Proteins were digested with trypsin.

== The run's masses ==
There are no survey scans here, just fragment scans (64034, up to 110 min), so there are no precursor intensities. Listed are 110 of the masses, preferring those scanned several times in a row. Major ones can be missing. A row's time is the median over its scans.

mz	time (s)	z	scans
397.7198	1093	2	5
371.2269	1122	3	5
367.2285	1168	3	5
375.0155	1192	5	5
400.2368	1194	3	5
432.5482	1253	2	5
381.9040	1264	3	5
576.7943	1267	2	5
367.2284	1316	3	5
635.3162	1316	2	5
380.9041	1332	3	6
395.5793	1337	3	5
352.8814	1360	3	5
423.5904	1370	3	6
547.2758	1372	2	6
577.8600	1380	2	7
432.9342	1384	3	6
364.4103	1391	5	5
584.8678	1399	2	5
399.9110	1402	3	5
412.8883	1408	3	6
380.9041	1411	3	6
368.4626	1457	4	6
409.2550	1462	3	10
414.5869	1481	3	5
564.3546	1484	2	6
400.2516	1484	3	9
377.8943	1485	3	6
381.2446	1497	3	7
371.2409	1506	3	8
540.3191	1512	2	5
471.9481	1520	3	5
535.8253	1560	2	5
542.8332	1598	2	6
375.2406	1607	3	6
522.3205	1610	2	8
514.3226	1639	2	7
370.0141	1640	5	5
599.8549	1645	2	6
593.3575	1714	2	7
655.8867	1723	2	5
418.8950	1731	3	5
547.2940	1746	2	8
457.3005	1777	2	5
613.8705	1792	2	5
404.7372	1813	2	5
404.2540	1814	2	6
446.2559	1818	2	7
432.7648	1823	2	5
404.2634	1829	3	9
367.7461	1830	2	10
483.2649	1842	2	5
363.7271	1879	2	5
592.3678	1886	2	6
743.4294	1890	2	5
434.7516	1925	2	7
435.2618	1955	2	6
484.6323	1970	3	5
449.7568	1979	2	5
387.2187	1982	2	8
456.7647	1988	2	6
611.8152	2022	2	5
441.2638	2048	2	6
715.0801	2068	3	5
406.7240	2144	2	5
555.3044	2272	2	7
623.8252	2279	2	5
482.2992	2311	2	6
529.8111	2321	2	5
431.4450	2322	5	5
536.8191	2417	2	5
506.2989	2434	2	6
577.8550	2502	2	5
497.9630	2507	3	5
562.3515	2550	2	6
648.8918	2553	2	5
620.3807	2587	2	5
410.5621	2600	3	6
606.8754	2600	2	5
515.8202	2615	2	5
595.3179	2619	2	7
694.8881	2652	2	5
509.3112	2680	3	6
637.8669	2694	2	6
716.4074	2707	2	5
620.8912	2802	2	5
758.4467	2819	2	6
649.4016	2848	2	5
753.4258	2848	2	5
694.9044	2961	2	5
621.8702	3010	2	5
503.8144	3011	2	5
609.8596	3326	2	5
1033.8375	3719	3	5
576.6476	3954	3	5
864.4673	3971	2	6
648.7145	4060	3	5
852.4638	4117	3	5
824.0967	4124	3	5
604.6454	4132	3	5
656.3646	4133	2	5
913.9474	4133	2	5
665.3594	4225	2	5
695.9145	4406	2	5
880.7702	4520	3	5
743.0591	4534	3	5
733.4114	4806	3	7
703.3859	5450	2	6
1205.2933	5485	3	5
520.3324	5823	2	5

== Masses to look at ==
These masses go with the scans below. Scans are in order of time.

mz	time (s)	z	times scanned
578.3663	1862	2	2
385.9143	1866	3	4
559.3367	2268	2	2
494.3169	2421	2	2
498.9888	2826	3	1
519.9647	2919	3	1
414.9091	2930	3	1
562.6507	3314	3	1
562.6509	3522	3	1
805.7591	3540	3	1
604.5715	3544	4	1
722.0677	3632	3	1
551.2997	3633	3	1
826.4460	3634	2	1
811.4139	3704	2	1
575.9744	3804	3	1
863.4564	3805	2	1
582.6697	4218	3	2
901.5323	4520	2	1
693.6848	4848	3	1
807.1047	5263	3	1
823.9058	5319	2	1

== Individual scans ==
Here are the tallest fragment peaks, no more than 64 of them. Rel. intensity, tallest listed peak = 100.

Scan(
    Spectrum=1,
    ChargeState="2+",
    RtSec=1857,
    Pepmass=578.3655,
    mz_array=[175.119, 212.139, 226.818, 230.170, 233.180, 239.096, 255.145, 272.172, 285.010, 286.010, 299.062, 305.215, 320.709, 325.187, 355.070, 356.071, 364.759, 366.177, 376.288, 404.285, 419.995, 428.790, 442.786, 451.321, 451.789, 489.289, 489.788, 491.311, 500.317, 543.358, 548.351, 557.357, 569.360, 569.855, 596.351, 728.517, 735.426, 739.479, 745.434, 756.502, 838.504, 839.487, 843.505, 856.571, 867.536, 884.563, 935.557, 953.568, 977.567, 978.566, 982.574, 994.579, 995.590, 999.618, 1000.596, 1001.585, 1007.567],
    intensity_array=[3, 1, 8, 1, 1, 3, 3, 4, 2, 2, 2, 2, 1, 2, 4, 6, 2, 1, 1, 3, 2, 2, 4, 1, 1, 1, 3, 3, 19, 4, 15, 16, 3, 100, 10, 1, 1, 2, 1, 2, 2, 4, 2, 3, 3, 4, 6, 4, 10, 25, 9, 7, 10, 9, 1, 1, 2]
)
Likeliest peptide: [+304.2071]-VRPVQPR
Assignment confidence: very likely, 95%
Marked peaks: 175.119: y(1) | 272.172: y(2) | 596.351: y(5) | 404.285: b(1) | 756.502: b(4) | 884.563: b(5) | 442.786: b(5)++ | 491.311: b(6)++ | 255.145: y(2)-NH3 | 735.426: y(6)-NH3 | 543.358: b(2)-NH3 | 739.479: b(4)-NH3 | 867.536: b(5)-NH3 | 376.288: a(1) | 856.571: a(5) | 569.360: parent-H2O++ | 569.855: parent-NH3++ | 325.187: int(PVQ) | 305.215: whole tag

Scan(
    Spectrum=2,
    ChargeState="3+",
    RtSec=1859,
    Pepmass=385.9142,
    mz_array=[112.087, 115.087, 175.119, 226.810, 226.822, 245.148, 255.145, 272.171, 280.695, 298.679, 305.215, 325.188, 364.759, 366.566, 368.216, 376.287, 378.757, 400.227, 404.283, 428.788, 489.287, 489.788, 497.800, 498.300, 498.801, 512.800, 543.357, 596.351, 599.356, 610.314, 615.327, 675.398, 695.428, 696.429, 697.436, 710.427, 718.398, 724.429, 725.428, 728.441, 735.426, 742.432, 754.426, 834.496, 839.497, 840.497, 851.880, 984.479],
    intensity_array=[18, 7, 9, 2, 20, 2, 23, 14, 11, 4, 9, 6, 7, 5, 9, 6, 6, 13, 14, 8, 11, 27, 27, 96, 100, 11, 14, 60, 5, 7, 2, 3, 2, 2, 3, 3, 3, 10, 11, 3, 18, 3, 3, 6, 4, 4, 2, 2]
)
The same neutral mass as scan 1, in a different charge state and at about the same time. Shared peaks include scan 1's b(1), y(1), y(2) and y(5).
Likeliest peptide: [+304.2071]-VRPVQPR
Assignment confidence: near certain, 98%
Marked peaks: 175.119: y(1) | 272.171: y(2) | 400.227: y(3) | 596.351: y(5) | 298.679: y(5)++ | 404.283: b(1) | 280.695: b(2)++ | 378.757: b(4)++ | 255.145: y(2)-NH3 | 735.426: y(6)-NH3 | 368.216: y(6)-NH3++ | 543.357: b(2)-NH3 | 376.287: a(1) | 325.188: int(PVQ) | 112.087: Imm-R-NH3 | 305.215: whole tag

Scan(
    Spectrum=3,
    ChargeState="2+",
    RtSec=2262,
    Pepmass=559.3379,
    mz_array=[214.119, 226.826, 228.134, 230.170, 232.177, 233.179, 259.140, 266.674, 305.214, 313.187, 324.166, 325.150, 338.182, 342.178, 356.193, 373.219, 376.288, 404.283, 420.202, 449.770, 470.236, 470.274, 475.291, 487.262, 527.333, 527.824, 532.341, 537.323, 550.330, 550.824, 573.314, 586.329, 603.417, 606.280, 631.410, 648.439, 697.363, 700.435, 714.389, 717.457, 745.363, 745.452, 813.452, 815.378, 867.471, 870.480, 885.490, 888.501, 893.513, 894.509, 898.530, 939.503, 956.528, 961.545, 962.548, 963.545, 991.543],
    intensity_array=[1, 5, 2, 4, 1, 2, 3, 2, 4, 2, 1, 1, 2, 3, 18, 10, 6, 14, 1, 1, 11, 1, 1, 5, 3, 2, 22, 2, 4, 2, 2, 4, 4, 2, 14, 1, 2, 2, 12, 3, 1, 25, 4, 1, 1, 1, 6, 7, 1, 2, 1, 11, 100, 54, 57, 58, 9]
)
Likeliest peptide: [+304.2071]-VQVNPTR
Assignment confidence: very likely, 95%
Marked peaks: 373.219: y(3) | 487.262: y(4) | 586.329: y(5) | 714.389: y(6) | 404.283: b(1) | 532.341: b(2) | 631.410: b(3) | 745.452: b(4) | 259.140: y(2)-NH3 | 356.193: y(3)-NH3 | 470.236: y(4)-NH3 | 697.363: y(6)-NH3 | 376.288: a(1) | 603.417: a(3) | 717.457: a(4) | 550.330: parent-H2O++ | 550.824: parent-NH3++ | 342.178: int(QVN) | 305.214: whole tag

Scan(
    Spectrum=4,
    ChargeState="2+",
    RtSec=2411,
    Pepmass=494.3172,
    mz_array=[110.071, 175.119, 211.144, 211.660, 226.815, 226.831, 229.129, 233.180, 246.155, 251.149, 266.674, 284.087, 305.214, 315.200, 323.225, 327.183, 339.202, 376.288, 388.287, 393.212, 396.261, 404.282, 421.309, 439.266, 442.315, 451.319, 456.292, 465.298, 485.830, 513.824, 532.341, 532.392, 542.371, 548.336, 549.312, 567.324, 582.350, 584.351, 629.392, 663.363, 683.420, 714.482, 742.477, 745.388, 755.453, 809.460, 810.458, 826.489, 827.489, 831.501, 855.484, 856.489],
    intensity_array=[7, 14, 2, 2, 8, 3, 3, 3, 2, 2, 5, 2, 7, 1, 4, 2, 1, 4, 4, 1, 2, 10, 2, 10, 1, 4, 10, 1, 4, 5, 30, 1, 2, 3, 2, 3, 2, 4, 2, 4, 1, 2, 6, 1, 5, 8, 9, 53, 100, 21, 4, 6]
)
Likeliest peptide: none found

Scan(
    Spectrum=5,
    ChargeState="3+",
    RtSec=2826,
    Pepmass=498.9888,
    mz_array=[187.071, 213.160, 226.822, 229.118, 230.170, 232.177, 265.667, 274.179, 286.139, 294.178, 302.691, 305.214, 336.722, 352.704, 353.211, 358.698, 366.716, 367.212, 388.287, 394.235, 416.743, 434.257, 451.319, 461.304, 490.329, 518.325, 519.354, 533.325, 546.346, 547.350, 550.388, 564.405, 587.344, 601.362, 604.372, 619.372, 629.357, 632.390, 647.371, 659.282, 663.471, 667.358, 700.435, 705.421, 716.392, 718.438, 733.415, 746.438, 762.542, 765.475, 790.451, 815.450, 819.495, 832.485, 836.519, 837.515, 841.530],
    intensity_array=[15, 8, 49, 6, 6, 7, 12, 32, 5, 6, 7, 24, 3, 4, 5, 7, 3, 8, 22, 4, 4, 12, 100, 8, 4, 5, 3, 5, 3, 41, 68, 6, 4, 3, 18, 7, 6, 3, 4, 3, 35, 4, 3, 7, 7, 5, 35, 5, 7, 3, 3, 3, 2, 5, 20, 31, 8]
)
Likeliest peptide: NK[+304.2071]GEVLVK[+304.2071]
Assignment confidence: near certain, 99%
Marked peaks: 451.319: y(1) | 550.388: y(2) | 663.471: y(3) | 762.542: y(4) | 547.350: b(2) | 274.179: b(2)++ | 604.372: b(3) | 302.691: b(3)++ | 733.415: b(4) | 367.212: b(4)++ | 832.485: b(5) | 416.743: b(5)++ | 265.667: b(2)-NH3++ | 587.344: b(3)-NH3 | 294.178: b(3)-NH3++ | 716.392: b(4)-NH3 | 358.698: b(4)-NH3++ | 815.450: b(5)-NH3 | 519.354: a(2) | 705.421: a(4) | 187.071: int(GE) | 213.160: int(VL) | 229.118: int(EV) | 286.139: int(GEV) | 490.329: int(K[+304.2071]G) | 601.362: int(K[+304.2071]GE-H2O) | 619.372: int(K[+304.2071]GE) | 718.438: int(K[+304.2071]GEV) | 305.214: whole tag

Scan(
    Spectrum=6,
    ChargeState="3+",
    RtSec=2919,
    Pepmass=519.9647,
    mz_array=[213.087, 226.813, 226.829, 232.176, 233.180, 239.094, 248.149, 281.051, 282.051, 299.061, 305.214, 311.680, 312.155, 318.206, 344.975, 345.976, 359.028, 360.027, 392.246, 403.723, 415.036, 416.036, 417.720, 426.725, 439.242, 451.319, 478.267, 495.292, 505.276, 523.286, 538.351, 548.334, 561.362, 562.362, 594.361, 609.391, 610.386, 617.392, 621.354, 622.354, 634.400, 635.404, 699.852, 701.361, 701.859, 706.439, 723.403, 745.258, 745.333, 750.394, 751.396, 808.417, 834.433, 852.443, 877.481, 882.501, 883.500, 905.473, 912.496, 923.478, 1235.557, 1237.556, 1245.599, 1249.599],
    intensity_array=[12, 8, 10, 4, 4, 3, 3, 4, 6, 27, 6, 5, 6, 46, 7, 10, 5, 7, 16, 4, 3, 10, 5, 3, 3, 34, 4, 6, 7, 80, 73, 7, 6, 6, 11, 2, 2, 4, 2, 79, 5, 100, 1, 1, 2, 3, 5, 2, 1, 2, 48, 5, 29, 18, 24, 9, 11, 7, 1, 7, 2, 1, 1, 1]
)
Likeliest peptide: [+304.2071]-SMVETAPSK[+304.2071]
Assignment confidence: near certain, 99%
Marked peaks: 451.319: y(1) | 538.351: y(2) | 635.404: y(3) | 318.206: y(3)++ | 706.439: y(4) | 392.246: b(1) | 523.286: b(2) | 622.354: b(3) | 751.396: b(4) | 852.443: b(5) | 923.478: b(6) | 617.392: y(3)-H2O | 505.276: b(2)-H2O | 834.433: b(5)-H2O | 905.473: b(6)-H2O | 495.292: a(2) | 594.361: a(3) | 723.403: a(4) | 305.214: whole tag

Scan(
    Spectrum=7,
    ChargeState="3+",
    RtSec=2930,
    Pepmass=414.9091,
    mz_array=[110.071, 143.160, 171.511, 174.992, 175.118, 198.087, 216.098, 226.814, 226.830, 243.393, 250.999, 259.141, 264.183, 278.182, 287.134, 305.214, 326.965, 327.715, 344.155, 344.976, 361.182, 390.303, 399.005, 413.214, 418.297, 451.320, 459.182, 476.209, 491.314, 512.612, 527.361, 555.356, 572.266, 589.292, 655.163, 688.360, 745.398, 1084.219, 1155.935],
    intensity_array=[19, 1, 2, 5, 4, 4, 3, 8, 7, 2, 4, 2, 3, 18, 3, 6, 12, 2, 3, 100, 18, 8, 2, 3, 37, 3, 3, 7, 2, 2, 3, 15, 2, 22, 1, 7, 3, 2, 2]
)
Likeliest peptide: [+304.2071]-IHVLDGER
Assignment confidence: near certain, 99%
Marked peaks: 175.118: y(1) | 361.182: y(3) | 476.209: y(4) | 589.292: y(5) | 688.360: y(6) | 413.214: y(7)++ | 418.297: b(1) | 555.356: b(2) | 278.182: b(2)++ | 327.715: b(3)++ | 287.134: y(2)-NH3 | 344.155: y(3)-NH3 | 459.182: y(4)-NH3 | 572.266: y(5)-NH3 | 390.303: a(1) | 527.361: a(2) | 110.071: Imm-H | 305.214: whole tag

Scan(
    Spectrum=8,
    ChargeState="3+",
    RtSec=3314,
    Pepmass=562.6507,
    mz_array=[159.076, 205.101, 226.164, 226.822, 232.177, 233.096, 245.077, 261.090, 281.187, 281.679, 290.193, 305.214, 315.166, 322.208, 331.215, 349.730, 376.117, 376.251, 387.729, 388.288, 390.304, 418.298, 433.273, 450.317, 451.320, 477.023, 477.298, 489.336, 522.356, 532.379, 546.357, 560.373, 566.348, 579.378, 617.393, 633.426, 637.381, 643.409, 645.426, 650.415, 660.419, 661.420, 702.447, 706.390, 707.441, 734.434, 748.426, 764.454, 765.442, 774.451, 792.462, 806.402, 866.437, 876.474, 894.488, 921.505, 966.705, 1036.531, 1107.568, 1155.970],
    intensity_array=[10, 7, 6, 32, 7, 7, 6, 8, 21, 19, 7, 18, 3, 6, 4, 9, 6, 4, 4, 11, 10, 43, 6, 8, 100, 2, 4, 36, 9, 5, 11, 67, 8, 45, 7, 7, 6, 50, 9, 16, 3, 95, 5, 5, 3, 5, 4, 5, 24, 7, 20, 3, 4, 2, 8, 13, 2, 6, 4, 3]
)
Likeliest peptide: [+304.2071]-IAATMEN[+0.9840]AQK[+304.2071]
Assignment confidence: near certain, 99%
Marked peaks: 451.320: y(1) | 226.164: y(1)++ | 579.378: y(2) | 290.193: y(2)++ | 650.415: y(3) | 765.442: y(4) | 894.488: y(5) | 418.298: b(1) | 489.336: b(2) | 560.373: b(3) | 661.420: b(4) | 792.462: b(5) | 921.505: b(6) | 1036.531: b(7) | 1107.568: b(8) | 281.679: y(2)-NH3++ | 876.474: y(5)-H2O | 643.409: b(4)-H2O | 774.451: b(5)-H2O | 390.304: a(1) | 532.379: a(3) | 633.426: a(4) | 205.101: int(TM-CO) | 233.096: int(TM) | 245.077: int(EN[+0.9840]) | 261.090: int(ME) | 376.117: int(MEN[+0.9840]) | 305.214: whole tag

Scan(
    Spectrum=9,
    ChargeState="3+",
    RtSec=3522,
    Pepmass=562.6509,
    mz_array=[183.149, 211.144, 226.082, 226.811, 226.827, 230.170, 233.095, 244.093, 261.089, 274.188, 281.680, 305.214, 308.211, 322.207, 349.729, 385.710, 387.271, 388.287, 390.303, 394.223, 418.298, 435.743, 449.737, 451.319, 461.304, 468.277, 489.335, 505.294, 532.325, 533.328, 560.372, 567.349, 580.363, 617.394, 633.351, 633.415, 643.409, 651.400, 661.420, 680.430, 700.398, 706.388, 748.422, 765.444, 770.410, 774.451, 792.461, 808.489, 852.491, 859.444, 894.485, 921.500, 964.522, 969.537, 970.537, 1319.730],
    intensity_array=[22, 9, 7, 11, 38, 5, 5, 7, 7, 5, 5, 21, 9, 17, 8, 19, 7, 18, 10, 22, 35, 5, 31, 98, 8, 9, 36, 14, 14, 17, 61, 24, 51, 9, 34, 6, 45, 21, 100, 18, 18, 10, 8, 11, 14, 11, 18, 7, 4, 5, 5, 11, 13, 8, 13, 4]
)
The same precursor as scan 8, but 3 min later. A modification may sit on another residue here, which would move the fragments between the two sites. The peaks in common include scan 8's b(2), b(3), b(4), b(5), b(6), y(1), y(4) and y(5).
Likeliest peptide: [+304.2071]-IAATMENAQ[+0.9840]K[+304.2071]
Assignment confidence: near certain, 99%
Marked peaks: 451.319: y(1) | 580.363: y(2) | 651.400: y(3) | 765.444: y(4) | 894.485: y(5) | 418.298: b(1) | 489.335: b(2) | 560.372: b(3) | 661.420: b(4) | 792.461: b(5) | 921.500: b(6) | 748.422: y(4)-NH3 | 643.409: b(4)-H2O | 774.451: b(5)-H2O | 390.303: a(1) | 226.082: int(EN-H2O) | 233.095: int(TM) | 244.093: int(EN) | 261.089: int(ME) | 305.214: whole tag

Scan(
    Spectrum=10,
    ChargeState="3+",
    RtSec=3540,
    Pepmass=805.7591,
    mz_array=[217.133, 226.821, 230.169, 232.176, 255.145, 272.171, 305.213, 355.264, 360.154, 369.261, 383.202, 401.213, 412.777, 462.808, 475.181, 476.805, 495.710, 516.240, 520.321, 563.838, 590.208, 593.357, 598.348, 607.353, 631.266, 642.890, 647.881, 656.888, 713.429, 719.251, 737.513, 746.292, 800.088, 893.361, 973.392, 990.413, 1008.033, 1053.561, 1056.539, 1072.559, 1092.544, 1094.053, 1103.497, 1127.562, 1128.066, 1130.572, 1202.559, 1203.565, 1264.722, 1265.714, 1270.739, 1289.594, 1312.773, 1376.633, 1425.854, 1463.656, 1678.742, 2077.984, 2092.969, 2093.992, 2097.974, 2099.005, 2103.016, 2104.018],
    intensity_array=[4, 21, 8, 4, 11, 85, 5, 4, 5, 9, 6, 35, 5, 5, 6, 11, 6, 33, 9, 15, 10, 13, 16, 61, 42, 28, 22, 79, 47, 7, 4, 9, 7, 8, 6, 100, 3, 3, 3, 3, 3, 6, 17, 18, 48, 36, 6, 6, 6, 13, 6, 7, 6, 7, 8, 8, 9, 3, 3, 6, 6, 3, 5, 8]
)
Likeliest peptide: [+304.2071]-K[+304.2071]SQSSSVIPFDDDEPR
Assignment confidence: near certain, 99%
Marked peaks: 272.171: y(2) | 401.213: y(3) | 516.240: y(4) | 631.266: y(5) | 746.292: y(6) | 893.361: y(7) | 990.413: y(8) | 495.710: y(8)++ | 1103.497: y(9) | 1202.559: y(10) | 1289.594: y(11) | 1376.633: y(12) | 1463.656: y(13) | 1678.742: y(15) | 737.513: b(1) | 369.261: b(1)++ | 412.777: b(2)++ | 476.805: b(3)++ | 520.321: b(4)++ | 563.838: b(5)++ | 607.353: b(6)++ | 1312.773: b(7) | 656.888: b(7)++ | 1425.854: b(8) | 713.429: b(8)++ | 1008.033: b(13)++ | 1072.559: b(14)++ | 255.145: y(2)-NH3 | 383.202: y(3)-H2O | 973.392: y(8)-NH3 | 598.348: b(6)-H2O++ | 647.881: b(7)-H2O++ | 800.088: parent-NH3+++ | 360.154: int(PFD) | 475.181: int(PFDD) | 590.208: int(PFDDD) | 719.251: int(PFDDDE) | 305.213: whole tag | 1203.565: y(10) isotope

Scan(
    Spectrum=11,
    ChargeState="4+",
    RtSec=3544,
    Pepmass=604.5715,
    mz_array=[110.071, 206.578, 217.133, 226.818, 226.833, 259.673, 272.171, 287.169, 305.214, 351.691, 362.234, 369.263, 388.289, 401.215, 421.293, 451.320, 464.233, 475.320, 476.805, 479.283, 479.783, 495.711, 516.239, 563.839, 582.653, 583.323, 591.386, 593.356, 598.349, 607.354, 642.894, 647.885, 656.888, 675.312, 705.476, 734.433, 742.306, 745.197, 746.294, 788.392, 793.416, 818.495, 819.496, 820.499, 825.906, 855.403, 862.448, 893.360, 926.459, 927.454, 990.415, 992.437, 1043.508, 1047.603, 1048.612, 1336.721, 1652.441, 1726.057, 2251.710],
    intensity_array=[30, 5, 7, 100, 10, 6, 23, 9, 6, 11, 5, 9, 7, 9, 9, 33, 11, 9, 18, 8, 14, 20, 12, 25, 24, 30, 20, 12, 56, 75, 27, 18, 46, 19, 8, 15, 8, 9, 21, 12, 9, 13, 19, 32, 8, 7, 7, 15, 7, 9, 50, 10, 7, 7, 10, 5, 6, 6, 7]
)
Same neutral mass as scan 10, in a different charge state and at about the same time. Recurring here: that scan's b(7)++, y(2), y(3), y(4), y(6), y(7), y(8) and y(8)++.
Likeliest peptide: [+304.2071]-K[+304.2071]SQSSSVIPFDDDEPR
Assignment confidence: near certain, 99%
Marked peaks: 272.171: y(2) | 401.215: y(3) | 516.239: y(4) | 746.294: y(6) | 893.360: y(7) | 990.415: y(8) | 495.711: y(8)++ | 369.263: b(1)++ | 476.805: b(3)++ | 563.839: b(5)++ | 607.354: b(6)++ | 656.888: b(7)++ | 598.349: b(6)-H2O++ | 647.885: b(7)-H2O++ | 305.214: whole tag

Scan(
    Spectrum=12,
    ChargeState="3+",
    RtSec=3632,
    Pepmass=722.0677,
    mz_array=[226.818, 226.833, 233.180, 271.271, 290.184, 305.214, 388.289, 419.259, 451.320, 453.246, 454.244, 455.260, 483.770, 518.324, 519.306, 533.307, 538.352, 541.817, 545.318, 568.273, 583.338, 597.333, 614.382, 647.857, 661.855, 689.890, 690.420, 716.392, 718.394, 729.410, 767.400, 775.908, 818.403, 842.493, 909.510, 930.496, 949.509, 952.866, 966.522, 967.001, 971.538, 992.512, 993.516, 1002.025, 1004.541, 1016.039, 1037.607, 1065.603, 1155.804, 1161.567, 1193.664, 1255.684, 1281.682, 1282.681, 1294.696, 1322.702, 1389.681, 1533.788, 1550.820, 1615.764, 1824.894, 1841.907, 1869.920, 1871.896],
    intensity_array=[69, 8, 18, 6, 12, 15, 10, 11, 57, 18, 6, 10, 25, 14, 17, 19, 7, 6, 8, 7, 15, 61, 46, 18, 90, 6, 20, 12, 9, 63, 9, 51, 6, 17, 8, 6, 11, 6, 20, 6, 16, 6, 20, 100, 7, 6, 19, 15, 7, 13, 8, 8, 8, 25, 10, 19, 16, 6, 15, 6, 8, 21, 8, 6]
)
Likeliest peptide: [+304.2071]-RFTAEGVQEIDYK[+304.2071]
Assignment confidence: near certain, 99%
Marked peaks: 451.320: y(1) | 614.382: y(2) | 729.410: y(3) | 842.493: y(4) | 971.538: y(5) | 1255.684: y(8) | 909.510: b(5) | 455.260: b(5)++ | 483.770: b(6)++ | 1065.603: b(7) | 533.307: b(7)++ | 1193.664: b(8) | 597.333: b(8)++ | 1322.702: b(9) | 661.855: b(9)++ | 718.394: b(10)++ | 1550.820: b(11) | 775.908: b(11)++ | 949.509: b(6)-NH3 | 1533.788: b(11)-NH3 | 767.400: b(11)-NH3++ | 1037.607: a(7) | 716.392: parent-NH3+++ | 305.214: whole tag

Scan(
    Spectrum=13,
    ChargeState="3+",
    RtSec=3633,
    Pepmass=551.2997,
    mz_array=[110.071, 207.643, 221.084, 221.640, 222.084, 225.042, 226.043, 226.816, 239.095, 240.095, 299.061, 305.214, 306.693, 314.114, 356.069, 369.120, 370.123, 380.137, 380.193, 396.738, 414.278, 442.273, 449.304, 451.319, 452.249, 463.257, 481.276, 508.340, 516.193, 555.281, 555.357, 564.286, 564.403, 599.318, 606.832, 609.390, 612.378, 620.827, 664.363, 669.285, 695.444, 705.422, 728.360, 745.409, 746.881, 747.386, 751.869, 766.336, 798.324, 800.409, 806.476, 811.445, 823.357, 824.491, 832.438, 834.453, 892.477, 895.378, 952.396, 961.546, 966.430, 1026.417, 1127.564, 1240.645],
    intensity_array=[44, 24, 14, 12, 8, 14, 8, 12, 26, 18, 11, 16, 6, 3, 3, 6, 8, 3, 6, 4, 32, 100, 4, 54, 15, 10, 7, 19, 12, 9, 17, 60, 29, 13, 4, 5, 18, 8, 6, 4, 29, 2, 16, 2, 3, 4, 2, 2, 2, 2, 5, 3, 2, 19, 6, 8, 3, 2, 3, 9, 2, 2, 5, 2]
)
Likeliest peptide: [+304.2071]-M[+15.9949]FELDSTGK[+304.2071]
Assignment confidence: likely, 70%
Runners-up: [+304.2071]-M[+15.9949]FEIDSTGK[+304.2071] (long shot, 25%)
The I/L forms fit the peaks equally well.
Marked peaks, assuming the first: 451.319: y(1) | 508.340: y(2) | 609.390: y(3) | 811.445: y(5) | 452.249: b(1) | 599.318: b(2) | 728.360: b(3) | 664.363: b(3)-CH4SO | 892.477: b(5)-CH4SO | 305.214: whole tag
Likely interfering peptide: [+304.2071]-HIGPTDSDIHEMLK[+304.2071], charge 4, m/z 551.05; its peaks: 555.357: b(2) | 564.403: y(2) | 612.378: b(3) | 695.444: y(3) | 824.491: y(4) | 961.546: y(5) | 1127.564: b(8) | 1240.645: b(9)

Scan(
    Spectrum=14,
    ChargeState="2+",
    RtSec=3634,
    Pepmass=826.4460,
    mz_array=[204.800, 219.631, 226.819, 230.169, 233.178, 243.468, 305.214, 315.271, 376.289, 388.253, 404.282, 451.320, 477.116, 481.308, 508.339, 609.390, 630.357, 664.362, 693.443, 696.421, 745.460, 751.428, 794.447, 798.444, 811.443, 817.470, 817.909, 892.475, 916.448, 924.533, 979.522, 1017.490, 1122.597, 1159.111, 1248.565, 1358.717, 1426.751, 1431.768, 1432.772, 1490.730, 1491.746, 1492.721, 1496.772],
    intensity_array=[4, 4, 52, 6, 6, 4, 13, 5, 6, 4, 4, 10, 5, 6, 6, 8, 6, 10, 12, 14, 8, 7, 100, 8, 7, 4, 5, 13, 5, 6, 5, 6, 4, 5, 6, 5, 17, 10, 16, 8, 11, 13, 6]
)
Likeliest peptide: [+304.2071]-M[+15.9949]FELDSTGK[+304.2071]
Assignment confidence: likely, 65%
Runners-up: [+304.2071]-M[+15.9949]FEIDSTGK[+304.2071] (long shot, 25%)
The I/L forms fit the peaks equally well.
Marked peaks, assuming the first: 451.320: y(1) | 508.339: y(2) | 609.390: y(3) | 696.421: y(4) | 811.443: y(5) | 924.533: y(6) | 664.362: b(3)-CH4SO | 892.475: b(5)-CH4SO | 794.447: parent-CH4SO++ | 305.214: whole tag

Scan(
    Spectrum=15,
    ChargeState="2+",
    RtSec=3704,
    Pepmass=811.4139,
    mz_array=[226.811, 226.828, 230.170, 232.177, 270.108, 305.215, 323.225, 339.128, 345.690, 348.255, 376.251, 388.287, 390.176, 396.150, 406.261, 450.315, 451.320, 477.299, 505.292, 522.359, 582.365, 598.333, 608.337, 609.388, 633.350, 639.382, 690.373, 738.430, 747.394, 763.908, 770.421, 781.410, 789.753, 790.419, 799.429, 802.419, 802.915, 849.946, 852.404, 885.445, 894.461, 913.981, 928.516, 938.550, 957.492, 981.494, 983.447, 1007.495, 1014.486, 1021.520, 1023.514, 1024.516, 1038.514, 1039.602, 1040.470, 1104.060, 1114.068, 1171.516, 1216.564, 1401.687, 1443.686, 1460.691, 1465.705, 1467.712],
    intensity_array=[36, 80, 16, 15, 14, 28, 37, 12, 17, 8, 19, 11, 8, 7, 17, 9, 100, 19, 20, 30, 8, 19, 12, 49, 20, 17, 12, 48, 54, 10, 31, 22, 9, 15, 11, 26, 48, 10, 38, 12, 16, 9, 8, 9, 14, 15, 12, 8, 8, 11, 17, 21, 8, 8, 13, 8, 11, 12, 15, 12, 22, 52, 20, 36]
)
Likeliest peptide: [+304.2071]-TAMEDMGMK[+304.2071]
Assignment confidence: near certain, 99%
Marked peaks: 451.320: y(1) | 582.365: y(2) | 639.382: y(3) | 770.421: y(4) | 885.445: y(5) | 1014.486: y(6) | 1216.564: y(8) | 406.261: b(1) | 477.299: b(2) | 608.337: b(3) | 852.404: b(5) | 983.447: b(6) | 1040.470: b(7) | 1171.516: b(8) | 802.419: parent-H2O++ | 305.215: whole tag | 802.915: parent-H2O++ isotope

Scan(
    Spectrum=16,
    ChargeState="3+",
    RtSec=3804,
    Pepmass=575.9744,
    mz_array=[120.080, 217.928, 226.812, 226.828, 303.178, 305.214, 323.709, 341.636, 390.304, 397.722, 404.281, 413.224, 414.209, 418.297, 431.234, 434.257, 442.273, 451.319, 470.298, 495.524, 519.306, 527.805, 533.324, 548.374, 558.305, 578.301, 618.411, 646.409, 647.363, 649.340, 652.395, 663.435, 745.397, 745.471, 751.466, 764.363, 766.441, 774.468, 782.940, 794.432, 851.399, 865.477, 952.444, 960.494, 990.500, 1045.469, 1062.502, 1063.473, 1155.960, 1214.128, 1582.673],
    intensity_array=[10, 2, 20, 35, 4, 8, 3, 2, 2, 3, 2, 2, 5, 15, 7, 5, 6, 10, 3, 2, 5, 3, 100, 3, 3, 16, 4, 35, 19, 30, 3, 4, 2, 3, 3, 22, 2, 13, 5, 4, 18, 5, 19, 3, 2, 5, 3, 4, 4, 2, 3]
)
Likeliest peptide: [+304.2071]-LDIQTSDAFQQR
Assignment confidence: near certain, 99%
Marked peaks: 303.178: y(2) | 431.234: y(3) | 578.301: y(4) | 649.340: y(5) | 764.363: y(6) | 851.399: y(7) | 952.444: y(8) | 418.297: b(1) | 533.324: b(2) | 646.409: b(3) | 774.468: b(4) | 413.224: y(3)-H2O | 414.209: y(3)-NH3 | 1062.502: y(9)-H2O | 1063.473: y(9)-NH3 | 390.304: a(1) | 618.411: a(3) | 120.080: Imm-F | 305.214: whole tag

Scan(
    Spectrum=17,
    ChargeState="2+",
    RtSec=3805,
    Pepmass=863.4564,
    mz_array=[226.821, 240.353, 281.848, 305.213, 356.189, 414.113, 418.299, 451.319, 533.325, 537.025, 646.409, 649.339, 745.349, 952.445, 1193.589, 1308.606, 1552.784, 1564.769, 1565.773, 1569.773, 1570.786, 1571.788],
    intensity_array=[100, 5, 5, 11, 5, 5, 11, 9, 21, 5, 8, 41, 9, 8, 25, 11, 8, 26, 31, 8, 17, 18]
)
The same neutral mass as scan 16, at another charge and at about the same time. Shared peaks include that scan's b(1), b(2), b(3), y(5) and y(8).
Likeliest peptide: [+304.2071]-LDIQTSDAFQQR
Assignment confidence: very likely, 90%
Marked peaks: 649.339: y(5) | 952.445: y(8) | 1193.589: y(10) | 1308.606: y(11) | 418.299: b(1) | 533.325: b(2) | 646.409: b(3) | 305.213: whole tag

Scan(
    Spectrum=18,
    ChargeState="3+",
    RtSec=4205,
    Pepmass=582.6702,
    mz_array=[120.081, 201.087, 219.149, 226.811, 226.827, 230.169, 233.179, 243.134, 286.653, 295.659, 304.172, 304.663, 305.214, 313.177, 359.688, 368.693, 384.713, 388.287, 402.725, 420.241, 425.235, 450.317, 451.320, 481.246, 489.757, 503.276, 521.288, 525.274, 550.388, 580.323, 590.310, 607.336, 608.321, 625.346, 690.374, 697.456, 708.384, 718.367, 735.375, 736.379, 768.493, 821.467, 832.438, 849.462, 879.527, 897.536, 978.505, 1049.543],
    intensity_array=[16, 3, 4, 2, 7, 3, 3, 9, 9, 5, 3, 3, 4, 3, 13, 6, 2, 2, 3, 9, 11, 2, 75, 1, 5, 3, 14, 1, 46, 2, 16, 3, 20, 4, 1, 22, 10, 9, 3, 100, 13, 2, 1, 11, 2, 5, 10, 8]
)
Likeliest peptide: [+304.2071]-DTSQIEAFVK[+304.2071]
Assignment confidence: near certain, 99%
Marked peaks: 451.320: y(1) | 550.388: y(2) | 697.456: y(3) | 768.493: y(4) | 897.536: y(5) | 420.241: b(1) | 521.288: b(2) | 608.321: b(3) | 736.379: b(4) | 849.462: b(5) | 978.505: b(6) | 1049.543: b(7) | 879.527: y(5)-H2O | 503.276: b(2)-H2O | 590.310: b(3)-H2O | 718.367: b(4)-H2O | 832.438: b(5)-NH3 | 580.323: a(3) | 708.384: a(4) | 821.467: a(5) | 201.087: int(EA) | 243.134: int(IE) | 120.081: Imm-F | 305.214: whole tag

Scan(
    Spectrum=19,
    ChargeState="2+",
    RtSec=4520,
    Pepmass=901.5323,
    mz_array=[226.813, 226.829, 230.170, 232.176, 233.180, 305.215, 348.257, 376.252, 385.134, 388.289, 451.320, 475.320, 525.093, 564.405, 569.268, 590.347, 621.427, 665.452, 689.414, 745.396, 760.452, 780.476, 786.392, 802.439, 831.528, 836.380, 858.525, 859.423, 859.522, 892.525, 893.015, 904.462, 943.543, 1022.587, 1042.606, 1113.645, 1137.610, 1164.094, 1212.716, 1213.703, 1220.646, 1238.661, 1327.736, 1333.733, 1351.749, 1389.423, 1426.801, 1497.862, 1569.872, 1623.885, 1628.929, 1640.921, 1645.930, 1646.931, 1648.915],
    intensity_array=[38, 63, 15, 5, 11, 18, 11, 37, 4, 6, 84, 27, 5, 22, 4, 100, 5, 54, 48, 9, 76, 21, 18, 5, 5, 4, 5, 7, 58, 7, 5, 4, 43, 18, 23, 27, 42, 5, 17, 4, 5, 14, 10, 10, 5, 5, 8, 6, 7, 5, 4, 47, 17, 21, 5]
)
Likeliest peptide: [+304.2071]-AVDVAVYDTIK[+304.2071]
Assignment confidence: near certain, 99%
Marked peaks: 451.320: y(1) | 564.405: y(2) | 665.452: y(3) | 780.476: y(4) | 943.543: y(5) | 1042.606: y(6) | 1113.645: y(7) | 1212.716: y(8) | 1327.736: y(9) | 1426.801: y(10) | 376.252: b(1) | 475.320: b(2) | 590.347: b(3) | 689.414: b(4) | 760.452: b(5) | 859.522: b(6) | 1022.587: b(7) | 1137.610: b(8) | 1238.661: b(9) | 1351.749: b(10) | 1220.646: b(9)-H2O | 1333.733: b(10)-H2O | 348.257: a(1) | 831.528: a(6) | 892.525: parent-H2O++ | 893.015: parent-NH3++ | 305.215: whole tag

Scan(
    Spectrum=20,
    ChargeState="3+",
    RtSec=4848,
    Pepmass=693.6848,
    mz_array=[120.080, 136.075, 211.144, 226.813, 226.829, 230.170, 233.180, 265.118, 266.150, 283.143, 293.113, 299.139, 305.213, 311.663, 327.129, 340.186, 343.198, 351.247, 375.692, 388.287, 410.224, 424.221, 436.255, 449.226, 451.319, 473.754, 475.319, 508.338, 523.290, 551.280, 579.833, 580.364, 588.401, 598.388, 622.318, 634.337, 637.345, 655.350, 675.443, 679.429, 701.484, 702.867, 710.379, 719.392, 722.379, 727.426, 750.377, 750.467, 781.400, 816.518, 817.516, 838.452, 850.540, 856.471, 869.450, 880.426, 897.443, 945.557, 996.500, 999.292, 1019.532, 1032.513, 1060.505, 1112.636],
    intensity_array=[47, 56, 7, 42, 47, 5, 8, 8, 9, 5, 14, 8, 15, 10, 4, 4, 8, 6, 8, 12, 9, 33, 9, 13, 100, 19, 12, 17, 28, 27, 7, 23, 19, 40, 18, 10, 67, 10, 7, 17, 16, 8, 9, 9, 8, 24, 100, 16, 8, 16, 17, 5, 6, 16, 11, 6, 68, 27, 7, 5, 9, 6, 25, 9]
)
Likeliest peptide: [+304.2071]-MDAQFYYEEFK[+304.2071]
Assignment confidence: near certain, 99%
Marked peaks: 451.319: y(1) | 598.388: y(2) | 727.426: y(3) | 856.471: y(4) | 1019.532: y(5) | 436.255: b(1) | 551.280: b(2) | 622.318: b(3) | 750.377: b(4) | 897.443: b(5) | 1060.505: b(6) | 523.290: a(2) | 722.379: a(4) | 869.450: a(5) | 1032.513: a(6) | 265.118: int(YE-CO) | 293.113: int(YE) | 120.080: Imm-F | 136.075: Imm-Y | 305.213: whole tag

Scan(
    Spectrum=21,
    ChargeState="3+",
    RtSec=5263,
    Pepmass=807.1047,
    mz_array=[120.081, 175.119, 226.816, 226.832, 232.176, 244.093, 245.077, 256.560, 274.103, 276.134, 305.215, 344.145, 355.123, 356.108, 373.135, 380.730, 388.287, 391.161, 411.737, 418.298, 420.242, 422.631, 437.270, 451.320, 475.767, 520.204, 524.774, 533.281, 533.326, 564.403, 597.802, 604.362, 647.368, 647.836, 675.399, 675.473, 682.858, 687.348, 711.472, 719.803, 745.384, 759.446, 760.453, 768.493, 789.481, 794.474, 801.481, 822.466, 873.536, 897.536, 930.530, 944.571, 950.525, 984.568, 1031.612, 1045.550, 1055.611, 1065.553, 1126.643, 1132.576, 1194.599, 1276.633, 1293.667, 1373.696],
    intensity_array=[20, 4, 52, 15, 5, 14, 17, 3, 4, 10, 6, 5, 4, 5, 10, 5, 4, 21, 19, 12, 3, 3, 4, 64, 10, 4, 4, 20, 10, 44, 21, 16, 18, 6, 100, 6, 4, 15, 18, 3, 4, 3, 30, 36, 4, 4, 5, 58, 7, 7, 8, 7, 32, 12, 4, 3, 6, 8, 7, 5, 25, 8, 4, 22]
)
Likeliest peptide: [+304.2071]-IDAAFQDEVAASEGFLK[+304.2071]
Assignment confidence: near certain, 99%
Marked peaks: 451.320: y(1) | 564.403: y(2) | 711.472: y(3) | 768.493: y(4) | 897.536: y(5) | 984.568: y(6) | 1055.611: y(7) | 1126.643: y(8) | 418.298: b(1) | 533.326: b(2) | 604.362: b(3) | 675.399: b(4) | 822.466: b(5) | 950.525: b(6) | 1065.553: b(7) | 1194.599: b(8) | 1293.667: b(9) | 1276.633: b(9)-NH3 | 794.474: a(5) | 244.093: int(QD) | 245.077: int(DE) | 274.103: int(SEG) | 276.134: int(FQ) | 344.145: int(DEV) | 355.123: int(QDE-H2O) | 373.135: int(QDE) | 391.161: int(FQD) | 520.204: int(FQDE) | 120.081: Imm-F | 305.215: whole tag

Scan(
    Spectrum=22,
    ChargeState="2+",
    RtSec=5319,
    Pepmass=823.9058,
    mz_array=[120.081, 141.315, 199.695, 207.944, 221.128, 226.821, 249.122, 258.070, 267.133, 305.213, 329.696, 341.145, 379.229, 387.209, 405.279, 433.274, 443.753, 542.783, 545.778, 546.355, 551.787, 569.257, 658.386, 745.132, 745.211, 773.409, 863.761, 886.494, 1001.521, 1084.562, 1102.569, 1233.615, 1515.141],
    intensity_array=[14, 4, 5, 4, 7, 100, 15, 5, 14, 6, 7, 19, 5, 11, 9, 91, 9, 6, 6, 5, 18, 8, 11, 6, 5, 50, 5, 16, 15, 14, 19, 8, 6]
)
Likeliest peptide: [+304.2071]-QPQDIDTMFTF
Assignment confidence: near certain, 99%
Marked peaks: 267.133: y(2) | 433.274: b(1) | 658.386: b(3) | 773.409: b(4) | 886.494: b(5) | 1001.521: b(6) | 1102.569: b(7) | 1233.615: b(8) | 249.122: y(2)-H2O | 1084.562: b(7)-H2O | 405.279: a(1) | 341.145: int(PQD) | 569.257: int(PQDID) | 120.081: Imm-F | 305.213: whole tag

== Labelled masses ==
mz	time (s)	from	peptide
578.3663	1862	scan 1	[+304.2071]-VRPVQPR
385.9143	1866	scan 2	[+304.2071]-VRPVQPR
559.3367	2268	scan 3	[+304.2071]-VQVNPTR
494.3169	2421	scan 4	unknown
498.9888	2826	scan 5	NK[+304.2071]GEVLVK[+304.2071]
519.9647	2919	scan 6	[+304.2071]-SMVETAPSK[+304.2071]
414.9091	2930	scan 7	[+304.2071]-IHVLDGER
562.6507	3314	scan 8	[+304.2071]-IAATMEN[+0.9840]AQK[+304.2071]
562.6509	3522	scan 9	[+304.2071]-IAATMENAQ[+0.9840]K[+304.2071]
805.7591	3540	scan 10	[+304.2071]-K[+304.2071]SQSSSVIPFDDDEPR
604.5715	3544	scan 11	[+304.2071]-K[+304.2071]SQSSSVIPFDDDEPR
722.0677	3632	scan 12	[+304.2071]-RFTAEGVQEIDYK[+304.2071]
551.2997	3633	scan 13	[+304.2071]-M[+15.9949]FELDSTGK[+304.2071] (I or L uncertain)
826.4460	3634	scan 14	[+304.2071]-M[+15.9949]FELDSTGK[+304.2071] (I or L uncertain)
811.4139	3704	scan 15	[+304.2071]-TAMEDMGMK[+304.2071]
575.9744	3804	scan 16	[+304.2071]-LDIQTSDAFQQR
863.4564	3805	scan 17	[+304.2071]-LDIQTSDAFQQR
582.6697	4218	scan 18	[+304.2071]-DTSQIEAFVK[+304.2071]
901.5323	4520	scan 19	[+304.2071]-AVDVAVYDTIK[+304.2071]
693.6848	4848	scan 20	[+304.2071]-MDAQFYYEEFK[+304.2071]
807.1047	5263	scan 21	[+304.2071]-IDAAFQDEVAASEGFLK[+304.2071]
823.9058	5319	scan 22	[+304.2071]-QPQDIDTMFTF